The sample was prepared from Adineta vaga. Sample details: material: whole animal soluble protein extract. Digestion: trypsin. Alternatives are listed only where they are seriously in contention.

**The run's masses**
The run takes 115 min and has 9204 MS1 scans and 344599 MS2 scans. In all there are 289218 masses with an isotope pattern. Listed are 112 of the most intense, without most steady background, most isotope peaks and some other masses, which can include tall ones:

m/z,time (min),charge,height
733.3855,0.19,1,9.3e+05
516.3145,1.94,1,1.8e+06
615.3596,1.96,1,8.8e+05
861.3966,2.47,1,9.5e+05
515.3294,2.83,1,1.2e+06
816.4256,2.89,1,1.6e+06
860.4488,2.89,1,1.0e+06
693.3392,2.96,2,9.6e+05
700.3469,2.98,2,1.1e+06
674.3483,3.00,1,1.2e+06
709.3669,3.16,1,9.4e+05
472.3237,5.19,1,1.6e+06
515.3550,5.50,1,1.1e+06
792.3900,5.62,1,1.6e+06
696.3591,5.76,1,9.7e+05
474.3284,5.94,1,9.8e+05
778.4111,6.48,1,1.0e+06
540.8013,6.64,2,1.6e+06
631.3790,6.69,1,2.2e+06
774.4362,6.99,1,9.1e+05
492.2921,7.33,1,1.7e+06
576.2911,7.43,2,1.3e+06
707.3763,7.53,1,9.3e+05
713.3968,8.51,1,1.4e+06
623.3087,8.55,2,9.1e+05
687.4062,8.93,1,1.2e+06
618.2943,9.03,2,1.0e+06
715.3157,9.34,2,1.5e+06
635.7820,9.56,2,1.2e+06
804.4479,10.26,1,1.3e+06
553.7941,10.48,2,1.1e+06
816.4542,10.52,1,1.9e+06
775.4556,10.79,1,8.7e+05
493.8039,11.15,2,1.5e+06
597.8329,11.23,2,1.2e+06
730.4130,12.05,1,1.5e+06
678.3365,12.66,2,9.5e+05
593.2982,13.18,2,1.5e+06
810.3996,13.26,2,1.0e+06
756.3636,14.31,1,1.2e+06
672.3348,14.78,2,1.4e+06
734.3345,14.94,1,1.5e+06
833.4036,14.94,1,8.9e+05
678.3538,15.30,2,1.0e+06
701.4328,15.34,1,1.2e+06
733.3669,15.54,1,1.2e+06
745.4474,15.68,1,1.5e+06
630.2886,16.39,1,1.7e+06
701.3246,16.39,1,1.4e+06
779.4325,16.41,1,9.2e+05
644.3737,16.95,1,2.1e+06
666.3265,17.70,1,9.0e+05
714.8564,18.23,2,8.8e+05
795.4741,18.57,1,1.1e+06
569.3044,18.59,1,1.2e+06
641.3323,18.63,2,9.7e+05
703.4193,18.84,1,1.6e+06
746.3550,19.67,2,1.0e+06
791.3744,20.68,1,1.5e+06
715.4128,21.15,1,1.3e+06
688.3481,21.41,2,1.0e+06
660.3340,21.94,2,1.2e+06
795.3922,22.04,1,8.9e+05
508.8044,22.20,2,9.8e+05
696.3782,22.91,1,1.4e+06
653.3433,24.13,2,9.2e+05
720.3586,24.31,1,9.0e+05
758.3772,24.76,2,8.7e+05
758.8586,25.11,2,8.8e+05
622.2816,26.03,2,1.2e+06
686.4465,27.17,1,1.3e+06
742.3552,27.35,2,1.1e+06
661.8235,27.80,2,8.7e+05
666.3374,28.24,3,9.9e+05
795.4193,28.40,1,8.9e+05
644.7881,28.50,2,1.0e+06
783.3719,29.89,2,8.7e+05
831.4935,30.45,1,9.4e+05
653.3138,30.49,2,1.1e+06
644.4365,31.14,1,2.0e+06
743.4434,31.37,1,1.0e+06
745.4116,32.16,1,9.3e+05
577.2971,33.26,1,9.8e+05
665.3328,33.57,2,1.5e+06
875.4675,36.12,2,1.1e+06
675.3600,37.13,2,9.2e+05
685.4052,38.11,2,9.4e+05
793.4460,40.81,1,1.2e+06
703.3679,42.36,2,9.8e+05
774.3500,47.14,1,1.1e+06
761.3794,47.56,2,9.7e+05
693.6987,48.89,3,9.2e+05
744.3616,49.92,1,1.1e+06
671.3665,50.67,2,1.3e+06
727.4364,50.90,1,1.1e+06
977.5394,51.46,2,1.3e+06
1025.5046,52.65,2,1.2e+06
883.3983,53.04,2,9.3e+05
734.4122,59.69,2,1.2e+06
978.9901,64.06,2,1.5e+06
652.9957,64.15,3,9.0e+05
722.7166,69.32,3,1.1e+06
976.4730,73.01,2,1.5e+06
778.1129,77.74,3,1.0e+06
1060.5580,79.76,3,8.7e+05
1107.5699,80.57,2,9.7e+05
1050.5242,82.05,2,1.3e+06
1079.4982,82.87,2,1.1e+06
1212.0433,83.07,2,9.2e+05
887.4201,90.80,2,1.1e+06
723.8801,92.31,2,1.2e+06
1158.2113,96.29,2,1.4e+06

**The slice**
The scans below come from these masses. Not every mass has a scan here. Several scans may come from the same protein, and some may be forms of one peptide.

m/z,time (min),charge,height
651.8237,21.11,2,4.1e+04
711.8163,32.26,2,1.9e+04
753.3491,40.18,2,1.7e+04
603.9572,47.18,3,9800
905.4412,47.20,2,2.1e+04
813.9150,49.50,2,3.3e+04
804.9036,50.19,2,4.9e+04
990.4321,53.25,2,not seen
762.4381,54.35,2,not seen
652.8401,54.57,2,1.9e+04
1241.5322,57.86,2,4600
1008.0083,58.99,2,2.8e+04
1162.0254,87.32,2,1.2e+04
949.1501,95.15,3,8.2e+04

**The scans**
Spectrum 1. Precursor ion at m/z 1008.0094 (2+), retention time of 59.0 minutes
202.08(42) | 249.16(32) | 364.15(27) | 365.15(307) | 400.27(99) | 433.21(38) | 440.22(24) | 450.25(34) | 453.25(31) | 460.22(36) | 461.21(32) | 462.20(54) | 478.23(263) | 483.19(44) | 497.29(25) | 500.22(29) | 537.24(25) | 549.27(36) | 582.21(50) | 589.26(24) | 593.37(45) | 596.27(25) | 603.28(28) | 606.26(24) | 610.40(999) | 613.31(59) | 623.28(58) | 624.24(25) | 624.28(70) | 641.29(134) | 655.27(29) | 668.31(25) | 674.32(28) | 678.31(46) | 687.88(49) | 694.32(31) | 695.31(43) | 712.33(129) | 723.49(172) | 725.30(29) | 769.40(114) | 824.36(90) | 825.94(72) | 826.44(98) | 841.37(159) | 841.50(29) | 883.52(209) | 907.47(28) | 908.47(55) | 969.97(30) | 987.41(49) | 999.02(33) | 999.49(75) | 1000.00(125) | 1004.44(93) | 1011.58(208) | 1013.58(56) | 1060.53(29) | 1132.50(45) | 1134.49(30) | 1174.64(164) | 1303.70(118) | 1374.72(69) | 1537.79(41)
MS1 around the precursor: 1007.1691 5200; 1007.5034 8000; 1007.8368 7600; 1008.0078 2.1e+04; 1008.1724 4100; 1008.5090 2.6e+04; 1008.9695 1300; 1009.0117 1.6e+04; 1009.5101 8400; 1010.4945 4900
Fragment assignments:
m/z 202.08: b2
m/z 364.15: internal-YAE
m/z 365.15: b3
m/z 400.27: y3
m/z 440.22: internal-YLY
m/z 460.22: b4-H2O
m/z 461.21: b4-NH3
m/z 478.23: b4
m/z 593.37: y5-NH3
m/z 610.40: y5
m/z 623.28: b5-H2O
m/z 624.28: b5-NH3
m/z 641.29: b5
m/z 694.32: b6-H2O
m/z 695.31: b6-NH3
m/z 712.33: b6
m/z 723.49: y6
m/z 769.40: y12²⁺
m/z 824.36: b7-NH3
m/z 825.94: y13²⁺
m/z 826.44: y13²⁺ 13C
m/z 841.37: b7
m/z 883.52: y7
m/z 907.47: y14²⁺
m/z 987.41: b8-NH3
m/z 999.02: p-H2O²⁺
m/z 999.49: p-NH3²⁺
m/z 1000.00: p-NH3²⁺ 13C
m/z 1004.44: b8
m/z 1011.58: y8
m/z 1132.50: b9
m/z 1174.64: y9
m/z 1303.70: y10
m/z 1374.72: y11
m/z 1537.79: y12
Candidate peptides:
1) SNYLYAEYQC[Carbamidomethyl]IPLRPK (prob. 0.99)

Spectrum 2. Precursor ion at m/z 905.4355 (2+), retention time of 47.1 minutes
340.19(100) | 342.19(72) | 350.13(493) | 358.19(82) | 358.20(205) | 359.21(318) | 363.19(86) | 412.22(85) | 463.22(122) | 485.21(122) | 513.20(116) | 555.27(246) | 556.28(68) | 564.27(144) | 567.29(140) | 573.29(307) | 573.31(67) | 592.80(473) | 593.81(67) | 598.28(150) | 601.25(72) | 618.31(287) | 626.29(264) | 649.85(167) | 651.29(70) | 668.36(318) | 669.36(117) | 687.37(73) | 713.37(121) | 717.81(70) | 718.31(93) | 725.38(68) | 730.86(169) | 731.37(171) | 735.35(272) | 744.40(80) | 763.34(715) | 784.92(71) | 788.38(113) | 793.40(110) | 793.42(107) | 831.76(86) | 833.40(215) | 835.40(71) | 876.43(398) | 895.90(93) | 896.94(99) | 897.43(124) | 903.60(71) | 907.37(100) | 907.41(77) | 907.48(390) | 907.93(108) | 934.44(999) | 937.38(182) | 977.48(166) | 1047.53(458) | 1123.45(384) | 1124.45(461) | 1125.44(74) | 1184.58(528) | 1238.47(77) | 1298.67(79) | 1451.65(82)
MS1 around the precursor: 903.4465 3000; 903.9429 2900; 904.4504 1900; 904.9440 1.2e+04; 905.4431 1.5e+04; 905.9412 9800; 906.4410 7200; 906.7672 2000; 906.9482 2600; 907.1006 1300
Fragment assignments:
m/z 350.13: b3
m/z 463.22: internal-ADYL
m/z 485.21: a4
m/z 513.20: b4
m/z 592.80: y10²⁺
m/z 601.25: y5-NH3
m/z 618.31: y5
m/z 626.29: b5
m/z 717.81: b12-NH3²⁺
m/z 718.31: b12-NH3²⁺ 13C
m/z 730.86: y12²⁺
m/z 735.35: a6
m/z 763.34: b6
m/z 788.38: y13²⁺
m/z 833.40: y7
m/z 876.43: b7
m/z 934.44: y8
m/z 977.48: b8
m/z 1047.53: y9
m/z 1184.58: y10
m/z 1451.65: b12
Candidate peptides:
1) YADYLHITSQC[Carbamidomethyl]VPS[Formyl]K (prob. 0.80)
2) YADYLHITS[Formyl]QC[Carbamidomethyl]VPSK (prob. 0.10)
Positional isomers that this scan does not fully resolve.

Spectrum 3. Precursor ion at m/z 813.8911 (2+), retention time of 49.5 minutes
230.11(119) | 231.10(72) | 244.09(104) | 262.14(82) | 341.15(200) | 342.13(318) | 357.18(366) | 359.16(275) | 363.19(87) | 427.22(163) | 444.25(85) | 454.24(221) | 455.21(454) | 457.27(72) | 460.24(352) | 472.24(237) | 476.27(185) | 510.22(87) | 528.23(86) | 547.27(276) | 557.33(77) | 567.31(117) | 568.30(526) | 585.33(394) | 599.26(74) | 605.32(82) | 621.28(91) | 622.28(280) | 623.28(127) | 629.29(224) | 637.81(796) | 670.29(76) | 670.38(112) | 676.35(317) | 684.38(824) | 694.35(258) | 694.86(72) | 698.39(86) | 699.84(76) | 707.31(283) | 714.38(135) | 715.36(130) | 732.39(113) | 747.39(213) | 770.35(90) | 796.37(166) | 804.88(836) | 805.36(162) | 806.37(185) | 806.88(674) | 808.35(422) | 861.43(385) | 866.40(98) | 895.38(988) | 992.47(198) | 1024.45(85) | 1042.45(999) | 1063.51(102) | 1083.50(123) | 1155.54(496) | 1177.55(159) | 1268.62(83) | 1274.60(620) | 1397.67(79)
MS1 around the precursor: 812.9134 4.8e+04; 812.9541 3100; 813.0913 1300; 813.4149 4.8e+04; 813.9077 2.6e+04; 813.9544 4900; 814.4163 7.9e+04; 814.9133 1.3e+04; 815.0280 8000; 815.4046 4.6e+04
Fragment assignments:
m/z 230.11: b2
m/z 231.10: internal-TE
m/z 262.14: y2
m/z 341.15: b3-H2O
m/z 342.13: b3-NH3
m/z 359.16: b3
m/z 363.19: y3
m/z 444.25: a4
m/z 454.24: b4-H2O
m/z 455.21: b4-NH3
m/z 457.27: internal-TELL
m/z 460.24: y4
m/z 472.24: b4
m/z 547.27: y5
m/z 557.33: a5
m/z 567.31: b5-H2O
m/z 568.30: b5-NH3
m/z 585.33: b5
m/z 707.31: y6
m/z 714.38: b6-H2O
m/z 715.36: b6-NH3
m/z 732.39: b6
m/z 804.88: p-H2O²⁺
m/z 808.35: y7
m/z 895.38: y8
m/z 1024.45: y9-H2O
m/z 1042.45: y9
m/z 1155.54: y10
m/z 1268.62: y11
m/z 1397.67: y12
Candidate peptides:
1) QTELLFSTC[Carbamidomethyl]SPTDK (prob. 0.99)

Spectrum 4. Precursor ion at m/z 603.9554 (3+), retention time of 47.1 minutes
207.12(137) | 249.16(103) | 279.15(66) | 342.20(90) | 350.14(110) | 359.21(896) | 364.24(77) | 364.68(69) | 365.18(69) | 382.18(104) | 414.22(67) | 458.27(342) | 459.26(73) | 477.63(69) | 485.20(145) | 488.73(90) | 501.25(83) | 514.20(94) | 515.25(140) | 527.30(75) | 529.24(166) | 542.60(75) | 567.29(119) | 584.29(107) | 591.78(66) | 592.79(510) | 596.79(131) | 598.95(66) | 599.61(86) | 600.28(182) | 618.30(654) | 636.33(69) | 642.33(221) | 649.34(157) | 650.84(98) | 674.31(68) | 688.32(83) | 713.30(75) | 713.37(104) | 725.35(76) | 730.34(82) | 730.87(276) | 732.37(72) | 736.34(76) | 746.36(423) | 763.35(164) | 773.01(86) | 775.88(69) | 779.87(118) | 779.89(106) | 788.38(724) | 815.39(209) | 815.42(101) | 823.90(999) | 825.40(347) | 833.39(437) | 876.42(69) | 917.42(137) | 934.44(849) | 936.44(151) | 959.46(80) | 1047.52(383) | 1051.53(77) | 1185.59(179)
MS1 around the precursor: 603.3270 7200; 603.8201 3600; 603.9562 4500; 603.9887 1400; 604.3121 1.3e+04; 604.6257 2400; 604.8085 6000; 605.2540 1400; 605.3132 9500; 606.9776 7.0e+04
Fragment assignments:
m/z 350.14: b3
m/z 364.24: internal-LHI
m/z 364.68: y6-H2O²⁺
m/z 382.18: b6²⁺
m/z 414.22: internal-YLH
m/z 458.27: y4
m/z 515.25: y9-H2O²⁺
m/z 529.24: internal-DYLH
m/z 584.29: y10-NH3²⁺
m/z 592.79: y10²⁺
m/z 596.79: b10²⁺
m/z 600.28: y5-H2O
m/z 618.30: y5
m/z 649.34: y11²⁺
m/z 730.87: y12²⁺
m/z 746.36: y6
m/z 763.35: b6
m/z 779.87: y13-NH3²⁺
m/z 788.38: y13²⁺
m/z 815.39: y14-NH3²⁺
m/z 823.90: y14²⁺
m/z 833.39: y7
m/z 876.42: b7
m/z 917.42: y8-NH3
m/z 934.44: y8
m/z 959.46: b8-H2O
m/z 1047.52: y9
Candidate peptides:
1) YADYLHITSQC[Carbamidomethyl]VPS[Formyl]K (prob. 0.85)

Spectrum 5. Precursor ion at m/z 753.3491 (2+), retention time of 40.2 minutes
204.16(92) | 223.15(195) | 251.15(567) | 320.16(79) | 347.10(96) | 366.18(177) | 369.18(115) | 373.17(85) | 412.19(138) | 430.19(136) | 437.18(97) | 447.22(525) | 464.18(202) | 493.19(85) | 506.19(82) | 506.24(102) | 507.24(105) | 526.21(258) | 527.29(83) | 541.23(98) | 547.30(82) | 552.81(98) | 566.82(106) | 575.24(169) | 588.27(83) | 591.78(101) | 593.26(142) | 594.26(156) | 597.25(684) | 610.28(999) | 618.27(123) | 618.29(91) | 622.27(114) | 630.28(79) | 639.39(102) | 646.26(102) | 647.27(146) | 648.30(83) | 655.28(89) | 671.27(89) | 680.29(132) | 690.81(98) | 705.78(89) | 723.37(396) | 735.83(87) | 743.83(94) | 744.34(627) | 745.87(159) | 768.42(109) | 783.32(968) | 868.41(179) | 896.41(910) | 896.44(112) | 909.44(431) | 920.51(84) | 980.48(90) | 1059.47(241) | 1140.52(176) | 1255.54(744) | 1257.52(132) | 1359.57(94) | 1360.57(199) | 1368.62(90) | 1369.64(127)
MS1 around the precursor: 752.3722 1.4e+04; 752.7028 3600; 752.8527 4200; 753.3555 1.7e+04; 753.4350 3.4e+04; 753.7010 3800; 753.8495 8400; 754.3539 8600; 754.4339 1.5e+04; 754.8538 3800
Fragment assignments:
m/z 223.15: a2
m/z 251.15: b2
m/z 347.10: internal-DC[Carbamidomethyl]A
m/z 366.18: b3
m/z 373.17: y3-NH3
m/z 430.19: y4-NH3
m/z 447.22: y4
m/z 464.18: internal-YGNE
m/z 526.21: b4
m/z 593.26: y5-NH3
m/z 597.25: b5
m/z 610.28: y5
m/z 680.29: b11²⁺
m/z 723.37: y6
m/z 744.34: p-H2O²⁺
m/z 783.32: b6
m/z 868.41: a7
m/z 896.41: b7
m/z 909.44: y7
m/z 980.48: y8
m/z 1059.47: b8
m/z 1140.52: y9
m/z 1255.54: y10
m/z 1359.57: b11
m/z 1368.62: y11
Candidate peptides:
1) HLDC[Carbamidomethyl]AWIYGNEK (prob. 0.55)
2) HIDC[Carbamidomethyl]AWIYGNEK (prob. 0.20)
3) HLDC[Carbamidomethyl]AWLYGNEK (prob. 0.20)
Mass alone cannot separate the I and L versions.

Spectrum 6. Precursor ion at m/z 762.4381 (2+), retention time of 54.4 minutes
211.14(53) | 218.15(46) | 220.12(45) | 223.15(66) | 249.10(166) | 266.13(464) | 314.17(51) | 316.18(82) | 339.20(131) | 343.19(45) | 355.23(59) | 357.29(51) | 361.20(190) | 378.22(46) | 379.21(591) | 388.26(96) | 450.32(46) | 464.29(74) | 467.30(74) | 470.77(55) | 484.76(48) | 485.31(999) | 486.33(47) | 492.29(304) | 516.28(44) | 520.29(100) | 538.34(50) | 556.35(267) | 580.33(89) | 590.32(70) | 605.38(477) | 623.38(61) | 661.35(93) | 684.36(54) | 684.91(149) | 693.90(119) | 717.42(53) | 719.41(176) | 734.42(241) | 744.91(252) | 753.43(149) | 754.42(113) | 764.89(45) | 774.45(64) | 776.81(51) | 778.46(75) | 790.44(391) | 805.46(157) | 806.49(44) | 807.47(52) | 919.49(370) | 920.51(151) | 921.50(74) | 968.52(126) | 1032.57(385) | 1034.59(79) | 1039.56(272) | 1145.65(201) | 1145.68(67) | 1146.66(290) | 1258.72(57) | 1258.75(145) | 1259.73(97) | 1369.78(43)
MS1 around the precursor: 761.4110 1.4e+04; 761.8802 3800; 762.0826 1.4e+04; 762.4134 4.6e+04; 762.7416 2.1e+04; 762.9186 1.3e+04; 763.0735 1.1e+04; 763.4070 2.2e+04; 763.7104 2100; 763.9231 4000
Fragment assignments:
m/z 218.15: y2
m/z 249.10: b2-NH3
m/z 266.13: b2
m/z 314.17: internal-LEA
m/z 339.20: internal-APLG
m/z 355.23: internal-QIL
m/z 361.20: b3-H2O
m/z 379.21: b3
m/z 388.26: y4
m/z 484.76: b8²⁺
m/z 485.31: y5
m/z 492.29: b4
m/z 520.29: b9²⁺
m/z 556.35: y6
m/z 605.38: b5
m/z 684.91: y13-H2O²⁺
m/z 693.90: y13²⁺
m/z 719.41: y7
m/z 734.42: b6
m/z 753.43: p-H2O²⁺
m/z 790.44: y8
m/z 805.46: b7
m/z 919.49: y9
m/z 968.52: b8
m/z 1032.57: y10
m/z 1039.56: b9
m/z 1145.65: y11
m/z 1258.75: y12
m/z 1369.78: y13-NH3
Candidate peptides:
1) HQILLEAYAPLGAK (prob. 0.99)

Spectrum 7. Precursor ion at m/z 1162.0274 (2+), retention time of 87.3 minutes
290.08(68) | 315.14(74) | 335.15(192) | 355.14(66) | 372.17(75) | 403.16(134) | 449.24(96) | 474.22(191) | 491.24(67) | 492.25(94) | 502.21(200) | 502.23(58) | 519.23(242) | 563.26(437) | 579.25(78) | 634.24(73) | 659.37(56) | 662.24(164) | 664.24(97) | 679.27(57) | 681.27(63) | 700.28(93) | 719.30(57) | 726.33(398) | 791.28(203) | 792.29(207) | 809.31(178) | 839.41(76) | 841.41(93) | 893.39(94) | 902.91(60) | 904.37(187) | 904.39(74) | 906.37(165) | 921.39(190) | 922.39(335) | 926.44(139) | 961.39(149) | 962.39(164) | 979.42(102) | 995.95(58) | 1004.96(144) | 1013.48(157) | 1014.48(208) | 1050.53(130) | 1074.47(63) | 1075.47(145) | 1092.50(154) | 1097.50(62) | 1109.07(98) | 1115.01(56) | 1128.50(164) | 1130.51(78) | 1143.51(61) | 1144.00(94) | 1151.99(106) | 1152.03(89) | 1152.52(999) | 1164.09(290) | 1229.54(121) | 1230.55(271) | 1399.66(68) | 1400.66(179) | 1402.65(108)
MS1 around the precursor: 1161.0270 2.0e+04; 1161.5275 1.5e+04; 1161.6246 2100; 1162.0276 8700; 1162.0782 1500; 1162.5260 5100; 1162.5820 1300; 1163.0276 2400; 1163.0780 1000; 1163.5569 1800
Fragment assignments:
m/z 315.14: b2
m/z 335.15: y2
m/z 355.14: b3-NH3
m/z 372.17: b3
m/z 403.16: internal-C[Carbamidomethyl]EL
m/z 502.21: b4-NH3
m/z 519.23: b4
m/z 563.26: y4
m/z 662.24: b5-NH3
m/z 679.27: b5
m/z 726.33: y5
m/z 791.28: b6-NH3
m/z 792.29: b6-NH3 13C
m/z 893.39: y15-H2O²⁺
m/z 904.37: b7-NH3
m/z 921.39: b7
m/z 922.39: b7 13C
m/z 961.39: b8-NH3
m/z 962.39: b8-NH3 13C
m/z 1074.47: b9-NH3
m/z 1075.47: b9-NH3 13C
m/z 1097.50: y18²⁺
m/z 1152.52: p-H2O²⁺
Candidate peptides:
1) QWGFC[Carbamidomethyl]ELGITDSTTYDIC[Carbamidomethyl]R via the M+1 peak (prob. 0.90)

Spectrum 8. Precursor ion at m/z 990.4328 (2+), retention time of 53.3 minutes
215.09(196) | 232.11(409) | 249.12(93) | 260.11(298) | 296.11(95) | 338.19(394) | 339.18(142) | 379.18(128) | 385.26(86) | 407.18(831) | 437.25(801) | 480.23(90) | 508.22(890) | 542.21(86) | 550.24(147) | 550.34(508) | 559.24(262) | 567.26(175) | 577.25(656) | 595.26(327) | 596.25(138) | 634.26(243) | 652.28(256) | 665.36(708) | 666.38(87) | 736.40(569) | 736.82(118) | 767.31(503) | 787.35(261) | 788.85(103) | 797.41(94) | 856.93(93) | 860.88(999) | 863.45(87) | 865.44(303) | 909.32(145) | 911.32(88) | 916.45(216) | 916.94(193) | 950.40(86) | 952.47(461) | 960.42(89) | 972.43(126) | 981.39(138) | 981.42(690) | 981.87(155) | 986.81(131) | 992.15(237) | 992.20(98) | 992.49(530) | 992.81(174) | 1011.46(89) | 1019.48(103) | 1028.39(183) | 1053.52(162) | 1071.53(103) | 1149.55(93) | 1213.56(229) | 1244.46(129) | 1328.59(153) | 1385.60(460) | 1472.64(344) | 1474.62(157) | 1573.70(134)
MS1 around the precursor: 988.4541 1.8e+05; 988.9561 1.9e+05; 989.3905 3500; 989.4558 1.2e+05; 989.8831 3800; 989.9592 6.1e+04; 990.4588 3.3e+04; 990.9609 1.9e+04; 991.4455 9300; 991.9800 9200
Fragment assignments:
m/z 338.19: y2
m/z 437.25: y3
m/z 550.34: y4
m/z 665.36: y5
m/z 736.40: y6
m/z 865.44: y7
m/z 952.47: y8
m/z 1053.52: y9
m/z 1213.56: y10
m/z 1328.59: y11
m/z 1385.60: y12
Candidate peptides:
1) C[Carbamidomethyl]AYTPGDC[Carbamidomethyl]TSEADIVYR via the M+2 peak (prob. 0.98)

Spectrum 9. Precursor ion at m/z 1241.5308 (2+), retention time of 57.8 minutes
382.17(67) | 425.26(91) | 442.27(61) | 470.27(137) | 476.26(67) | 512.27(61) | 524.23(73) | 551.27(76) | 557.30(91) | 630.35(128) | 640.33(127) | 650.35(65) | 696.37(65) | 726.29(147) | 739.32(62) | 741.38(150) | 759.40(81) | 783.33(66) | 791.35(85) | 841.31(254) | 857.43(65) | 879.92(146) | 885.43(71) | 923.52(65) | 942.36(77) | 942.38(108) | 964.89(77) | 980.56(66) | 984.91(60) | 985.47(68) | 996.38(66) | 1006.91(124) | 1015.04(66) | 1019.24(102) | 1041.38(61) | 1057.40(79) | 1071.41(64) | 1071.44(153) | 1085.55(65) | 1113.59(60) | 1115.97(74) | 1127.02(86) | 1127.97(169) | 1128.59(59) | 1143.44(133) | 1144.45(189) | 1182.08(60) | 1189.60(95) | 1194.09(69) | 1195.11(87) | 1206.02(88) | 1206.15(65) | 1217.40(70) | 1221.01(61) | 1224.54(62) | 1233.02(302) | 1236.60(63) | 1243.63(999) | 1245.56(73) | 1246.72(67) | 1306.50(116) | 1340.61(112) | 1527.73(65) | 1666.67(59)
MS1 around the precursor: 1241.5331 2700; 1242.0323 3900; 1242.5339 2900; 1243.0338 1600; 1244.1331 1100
Fragment assignments:
m/z 726.29: y5
m/z 841.31: y6
m/z 942.36: y7
m/z 1143.44: y9
m/z 1144.45: y9 13C
m/z 1306.50: y10
m/z 1666.67: y13
Candidate peptides:
1) VELGVSATGSC[Carbamidomethyl]IYSNTDC[Carbamidomethyl]FEDR via the M+2 peak (prob. 0.90)

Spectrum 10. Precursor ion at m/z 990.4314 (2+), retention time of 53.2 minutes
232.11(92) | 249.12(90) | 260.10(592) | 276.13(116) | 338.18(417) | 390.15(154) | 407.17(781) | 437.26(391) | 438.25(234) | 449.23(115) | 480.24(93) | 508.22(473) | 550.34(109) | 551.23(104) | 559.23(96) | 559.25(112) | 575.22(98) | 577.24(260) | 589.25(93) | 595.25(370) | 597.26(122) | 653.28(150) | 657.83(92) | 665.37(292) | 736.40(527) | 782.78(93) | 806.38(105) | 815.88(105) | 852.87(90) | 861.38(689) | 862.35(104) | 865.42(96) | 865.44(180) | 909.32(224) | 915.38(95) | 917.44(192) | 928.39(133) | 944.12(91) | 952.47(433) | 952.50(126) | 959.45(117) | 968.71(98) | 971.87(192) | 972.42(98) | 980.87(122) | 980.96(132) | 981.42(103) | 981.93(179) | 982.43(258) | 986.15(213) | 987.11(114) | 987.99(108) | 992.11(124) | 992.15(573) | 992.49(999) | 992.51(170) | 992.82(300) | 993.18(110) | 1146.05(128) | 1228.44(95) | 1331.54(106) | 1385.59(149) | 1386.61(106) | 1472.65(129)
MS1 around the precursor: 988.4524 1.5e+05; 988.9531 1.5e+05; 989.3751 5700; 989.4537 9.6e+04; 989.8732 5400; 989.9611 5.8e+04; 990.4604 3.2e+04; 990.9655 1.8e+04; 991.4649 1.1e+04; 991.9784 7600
Fragment assignments:
m/z 338.18: y2
m/z 437.26: y3
m/z 550.34: y4
m/z 665.37: y5
m/z 736.40: y6
m/z 865.44: y7
m/z 952.47: y8
m/z 1385.59: y12
Candidate peptides:
1) C[Carbamidomethyl]AYTPGDC[Carbamidomethyl]TSEADIVYR via the M+2 peak (prob. 0.99)

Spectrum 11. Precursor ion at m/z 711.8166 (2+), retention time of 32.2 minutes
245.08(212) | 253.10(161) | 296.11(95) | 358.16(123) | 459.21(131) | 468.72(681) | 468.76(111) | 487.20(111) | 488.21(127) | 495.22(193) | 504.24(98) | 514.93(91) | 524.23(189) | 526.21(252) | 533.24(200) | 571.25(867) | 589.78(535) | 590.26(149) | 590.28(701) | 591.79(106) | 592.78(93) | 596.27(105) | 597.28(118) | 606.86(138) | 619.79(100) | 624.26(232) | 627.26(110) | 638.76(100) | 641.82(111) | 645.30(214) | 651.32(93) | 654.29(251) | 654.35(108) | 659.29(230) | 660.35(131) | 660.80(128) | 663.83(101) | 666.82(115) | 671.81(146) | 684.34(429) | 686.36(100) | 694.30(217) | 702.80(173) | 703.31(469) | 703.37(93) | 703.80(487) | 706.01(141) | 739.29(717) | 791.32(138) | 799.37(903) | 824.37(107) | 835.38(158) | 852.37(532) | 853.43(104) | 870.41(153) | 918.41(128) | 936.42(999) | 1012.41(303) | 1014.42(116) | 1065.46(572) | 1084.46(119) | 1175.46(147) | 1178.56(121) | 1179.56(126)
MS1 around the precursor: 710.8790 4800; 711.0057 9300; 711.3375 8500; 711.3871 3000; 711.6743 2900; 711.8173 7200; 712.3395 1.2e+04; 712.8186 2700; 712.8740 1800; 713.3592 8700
Fragment assignments:
m/z 245.08: b2
m/z 253.10: internal-HD
m/z 358.16: b3
m/z 468.72: y7²⁺
m/z 487.20: b4
m/z 524.23: y8-H2O²⁺
m/z 526.21: internal-HDIC[Carbamidomethyl]
m/z 533.24: y8²⁺
m/z 571.25: y4
m/z 589.78: y9²⁺
m/z 590.28: y9²⁺ 13C
m/z 596.27: a5
m/z 624.26: b5
m/z 638.76: b10²⁺
m/z 645.30: y10-H2O²⁺
m/z 654.29: y10²⁺
m/z 684.34: y5
m/z 702.80: p-H2O²⁺
m/z 703.31: p-NH3²⁺
m/z 739.29: b6
m/z 799.37: y6
m/z 852.37: b7
m/z 918.41: y7-H2O
m/z 936.42: y7
m/z 1012.41: b8
m/z 1065.46: y8
m/z 1175.46: b9
m/z 1178.56: y9
m/z 1179.56: y9 13C
Candidate peptides:
1) DEIEHDIC[Carbamidomethyl]YTK (prob. 0.99)

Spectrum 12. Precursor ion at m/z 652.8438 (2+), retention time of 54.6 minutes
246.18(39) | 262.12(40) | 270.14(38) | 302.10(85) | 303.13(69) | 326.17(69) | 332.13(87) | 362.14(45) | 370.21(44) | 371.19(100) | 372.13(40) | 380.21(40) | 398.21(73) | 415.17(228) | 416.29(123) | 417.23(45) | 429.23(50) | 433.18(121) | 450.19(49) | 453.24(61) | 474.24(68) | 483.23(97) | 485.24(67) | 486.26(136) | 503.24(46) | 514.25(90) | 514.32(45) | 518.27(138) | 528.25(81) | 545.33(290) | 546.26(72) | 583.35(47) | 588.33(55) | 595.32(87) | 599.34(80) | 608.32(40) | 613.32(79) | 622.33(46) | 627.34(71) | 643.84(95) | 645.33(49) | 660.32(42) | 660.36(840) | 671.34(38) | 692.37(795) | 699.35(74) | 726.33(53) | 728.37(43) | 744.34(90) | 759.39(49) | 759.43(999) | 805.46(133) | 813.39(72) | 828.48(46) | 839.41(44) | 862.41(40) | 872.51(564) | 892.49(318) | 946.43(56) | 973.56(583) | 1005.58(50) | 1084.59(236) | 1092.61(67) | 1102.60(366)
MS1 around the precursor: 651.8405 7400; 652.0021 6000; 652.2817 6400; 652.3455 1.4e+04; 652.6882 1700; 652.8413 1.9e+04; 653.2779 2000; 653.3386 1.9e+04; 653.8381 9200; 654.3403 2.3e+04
Fragment assignments:
m/z 246.18: y2
m/z 302.10: internal-DEG
m/z 362.14: b3
m/z 380.21: y7²⁺
m/z 415.17: b4-H2O
m/z 416.29: y4
m/z 433.18: b4
m/z 518.27: a5
m/z 528.25: b5-H2O
m/z 545.33: y5
m/z 546.26: b5
m/z 608.32: y11-H2O²⁺
m/z 643.84: p-H2O²⁺
m/z 645.33: b6
m/z 660.36: y6
m/z 759.43: y7
m/z 872.51: y8
m/z 946.43: b9
Candidate peptides:
1) AM[Oxidation]E[Methyl]ALVDEGLVK (prob. 0.90)

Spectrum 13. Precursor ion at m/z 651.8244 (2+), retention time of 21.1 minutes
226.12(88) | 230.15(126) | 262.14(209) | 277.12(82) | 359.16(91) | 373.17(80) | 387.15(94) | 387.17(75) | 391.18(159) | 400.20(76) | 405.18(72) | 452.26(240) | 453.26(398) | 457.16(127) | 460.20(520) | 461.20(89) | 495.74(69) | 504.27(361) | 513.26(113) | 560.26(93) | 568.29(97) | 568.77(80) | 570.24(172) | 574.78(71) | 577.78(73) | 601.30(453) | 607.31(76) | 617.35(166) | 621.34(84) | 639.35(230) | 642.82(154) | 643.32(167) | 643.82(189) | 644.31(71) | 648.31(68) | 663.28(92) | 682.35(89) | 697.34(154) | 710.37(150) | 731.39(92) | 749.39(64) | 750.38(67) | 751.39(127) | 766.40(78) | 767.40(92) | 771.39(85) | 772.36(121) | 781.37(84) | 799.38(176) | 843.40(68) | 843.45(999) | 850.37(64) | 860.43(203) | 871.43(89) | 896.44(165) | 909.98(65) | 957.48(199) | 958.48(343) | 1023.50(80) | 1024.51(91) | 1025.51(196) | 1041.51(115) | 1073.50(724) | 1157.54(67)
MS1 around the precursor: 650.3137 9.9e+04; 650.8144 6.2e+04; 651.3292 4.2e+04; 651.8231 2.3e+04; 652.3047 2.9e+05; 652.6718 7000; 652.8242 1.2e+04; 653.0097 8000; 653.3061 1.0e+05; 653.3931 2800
Fragment assignments:
m/z 230.15: b2
m/z 262.14: y2
m/z 359.16: internal-KDD
m/z 373.17: y3-H2O
m/z 391.18: y3
m/z 400.20: b7²⁺
m/z 457.16: internal-DDPE
m/z 460.20: b4
m/z 504.27: y4
m/z 601.30: y10²⁺
m/z 617.35: y5
m/z 642.82: p-H2O²⁺
m/z 643.32: p-NH3²⁺
m/z 643.82: p-NH3²⁺ 13C
m/z 697.34: internal-PEILED
m/z 771.39: a7
m/z 781.37: b7-H2O
m/z 799.38: b7
m/z 843.45: y7
m/z 958.48: y8
m/z 1023.50: b9-H2O
m/z 1041.51: b9
m/z 1073.50: y9
Candidate peptides:
1) TKDDPEILEDK (prob. 0.99)
Probable second peptide in the scan: HVYSVGEVKPEHQGVYK (3+), giving y6 731.39, b7 772.36, y7 860.43, b8 871.43, y8 957.48

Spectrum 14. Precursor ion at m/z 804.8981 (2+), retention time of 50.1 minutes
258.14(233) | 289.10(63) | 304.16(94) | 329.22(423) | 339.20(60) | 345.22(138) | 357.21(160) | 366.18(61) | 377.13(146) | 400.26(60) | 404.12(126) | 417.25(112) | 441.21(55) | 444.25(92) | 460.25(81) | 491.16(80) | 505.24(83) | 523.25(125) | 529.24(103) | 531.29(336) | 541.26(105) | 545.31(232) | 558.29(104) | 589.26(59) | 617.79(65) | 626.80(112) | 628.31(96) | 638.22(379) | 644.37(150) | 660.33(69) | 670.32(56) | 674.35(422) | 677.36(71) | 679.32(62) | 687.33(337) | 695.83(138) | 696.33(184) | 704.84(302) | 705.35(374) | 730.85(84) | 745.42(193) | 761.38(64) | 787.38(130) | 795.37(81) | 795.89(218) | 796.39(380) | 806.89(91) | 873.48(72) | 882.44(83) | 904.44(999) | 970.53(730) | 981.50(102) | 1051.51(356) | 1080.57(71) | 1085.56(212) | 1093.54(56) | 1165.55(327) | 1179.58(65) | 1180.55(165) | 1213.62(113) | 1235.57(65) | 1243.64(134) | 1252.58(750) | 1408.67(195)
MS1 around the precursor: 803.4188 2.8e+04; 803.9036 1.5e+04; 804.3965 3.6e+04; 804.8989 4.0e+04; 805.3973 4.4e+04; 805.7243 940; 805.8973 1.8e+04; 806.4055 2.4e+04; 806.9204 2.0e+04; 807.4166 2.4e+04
Fragment assignments:
m/z 258.14: b3
m/z 304.16: y2
m/z 329.22: a4
m/z 339.20: b4-H2O
m/z 357.21: b4
m/z 417.25: y3
m/z 444.25: b5
m/z 541.26: b6-NH3
m/z 545.31: y4
m/z 558.29: b6
m/z 617.79: y10-H2O²⁺
m/z 626.80: y10²⁺
m/z 674.35: y5
m/z 695.83: y12-H2O²⁺
m/z 696.33: y12-NH3²⁺
m/z 704.84: y12²⁺
m/z 705.35: y12²⁺ 13C
m/z 761.38: y13²⁺
m/z 795.89: p-H2O²⁺
m/z 796.39: p-H2O²⁺ 13C
m/z 904.44: y7
m/z 1051.51: y8
m/z 1165.55: y9
m/z 1235.57: y10-NH3
m/z 1252.58: y10
m/z 1408.67: y12
Candidate peptides:
1) SIGVSNFTEEQLER (prob. 0.99)
Probable second peptide in the scan: FSC[Carbamidomethyl]QDPQTLADGLR (2+), giving y3 345.22, y4 460.25, y5 531.29, b5 638.22, y6 644.37, y7 745.42, y8 873.48, y9 970.53, y10 1085.56, y11 1213.62

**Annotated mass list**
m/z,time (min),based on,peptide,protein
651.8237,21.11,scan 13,TKDDPEILEDK,NADP-dependent oxidoreductase domain-containing protein (A0A816ECU9)
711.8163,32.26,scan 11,DEIEHDIC[Carbamidomethyl]YTK,Uncharacterized protein (A0A814AW09)
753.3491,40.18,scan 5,HLDC[Carbamidomethyl]AWIYGNEK (I or L uncertain),NADP-dependent oxidoreductase domain-containing protein (A0A816ECU9)
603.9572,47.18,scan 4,YADYLHITSQC[Carbamidomethyl]VPS[Formyl]K,Uncharacterized protein (A0A814AW09)
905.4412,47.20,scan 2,YADYLHITSQC[Carbamidomethyl]VPS[Formyl]K (site uncertain),Uncharacterized protein (A0A814AW09)
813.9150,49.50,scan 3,QTELLFSTC[Carbamidomethyl]SPTDK,Uncharacterized protein (A0A814AW09)
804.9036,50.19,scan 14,SIGVSNFTEEQLER,NADP-dependent oxidoreductase domain-containing protein (A0A816ECU9)
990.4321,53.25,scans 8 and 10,C[Carbamidomethyl]AYTPGDC[Carbamidomethyl]TSEADIVYR via the M+2 peak,Uncharacterized protein (A0A814AW09)
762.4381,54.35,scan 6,HQILLEAYAPLGAK,a variant or close relative of NADP-dependent oxidoreductase domain-containing protein (A0A816ECU9)
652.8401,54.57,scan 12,AM[Oxidation]E[Methyl]ALVDEGLVK,NADP-dependent oxidoreductase domain-containing protein (A0A816ECU9)
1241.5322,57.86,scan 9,VELGVSATGSC[Carbamidomethyl]IYSNTDC[Carbamidomethyl]FEDR via the M+2 peak,Uncharacterized protein (A0A814AW09)
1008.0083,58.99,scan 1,SNYLYAEYQC[Carbamidomethyl]IPLRPK,Uncharacterized protein (A0A814AW09)
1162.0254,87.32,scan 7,QWGFC[Carbamidomethyl]ELGITDSTTYDIC[Carbamidomethyl]R via the M+1 peak,Uncharacterized protein (A0A814AW09)
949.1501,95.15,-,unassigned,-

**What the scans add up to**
- Scans 1, 2, 3, 4, 7, 8, 9, 10 and 11: 7 peptides of Uncharacterized protein (EDS130_LOCUS10708, A0A814AW09, Adineta ricciae). These scans cover residues 523-533, 604-618, 1128-1146, 1444-1460, 1594-1607, 1692-1713 and 1743-1758 of its 2288 residues.
- Scans 5, 6, 12, 13 and 14: 5 peptides of NADP-dependent oxidoreductase domain-containing protein (XAT740_LOCUS54158, A0A816ECU9, Adineta ricciae) or of its close relatives.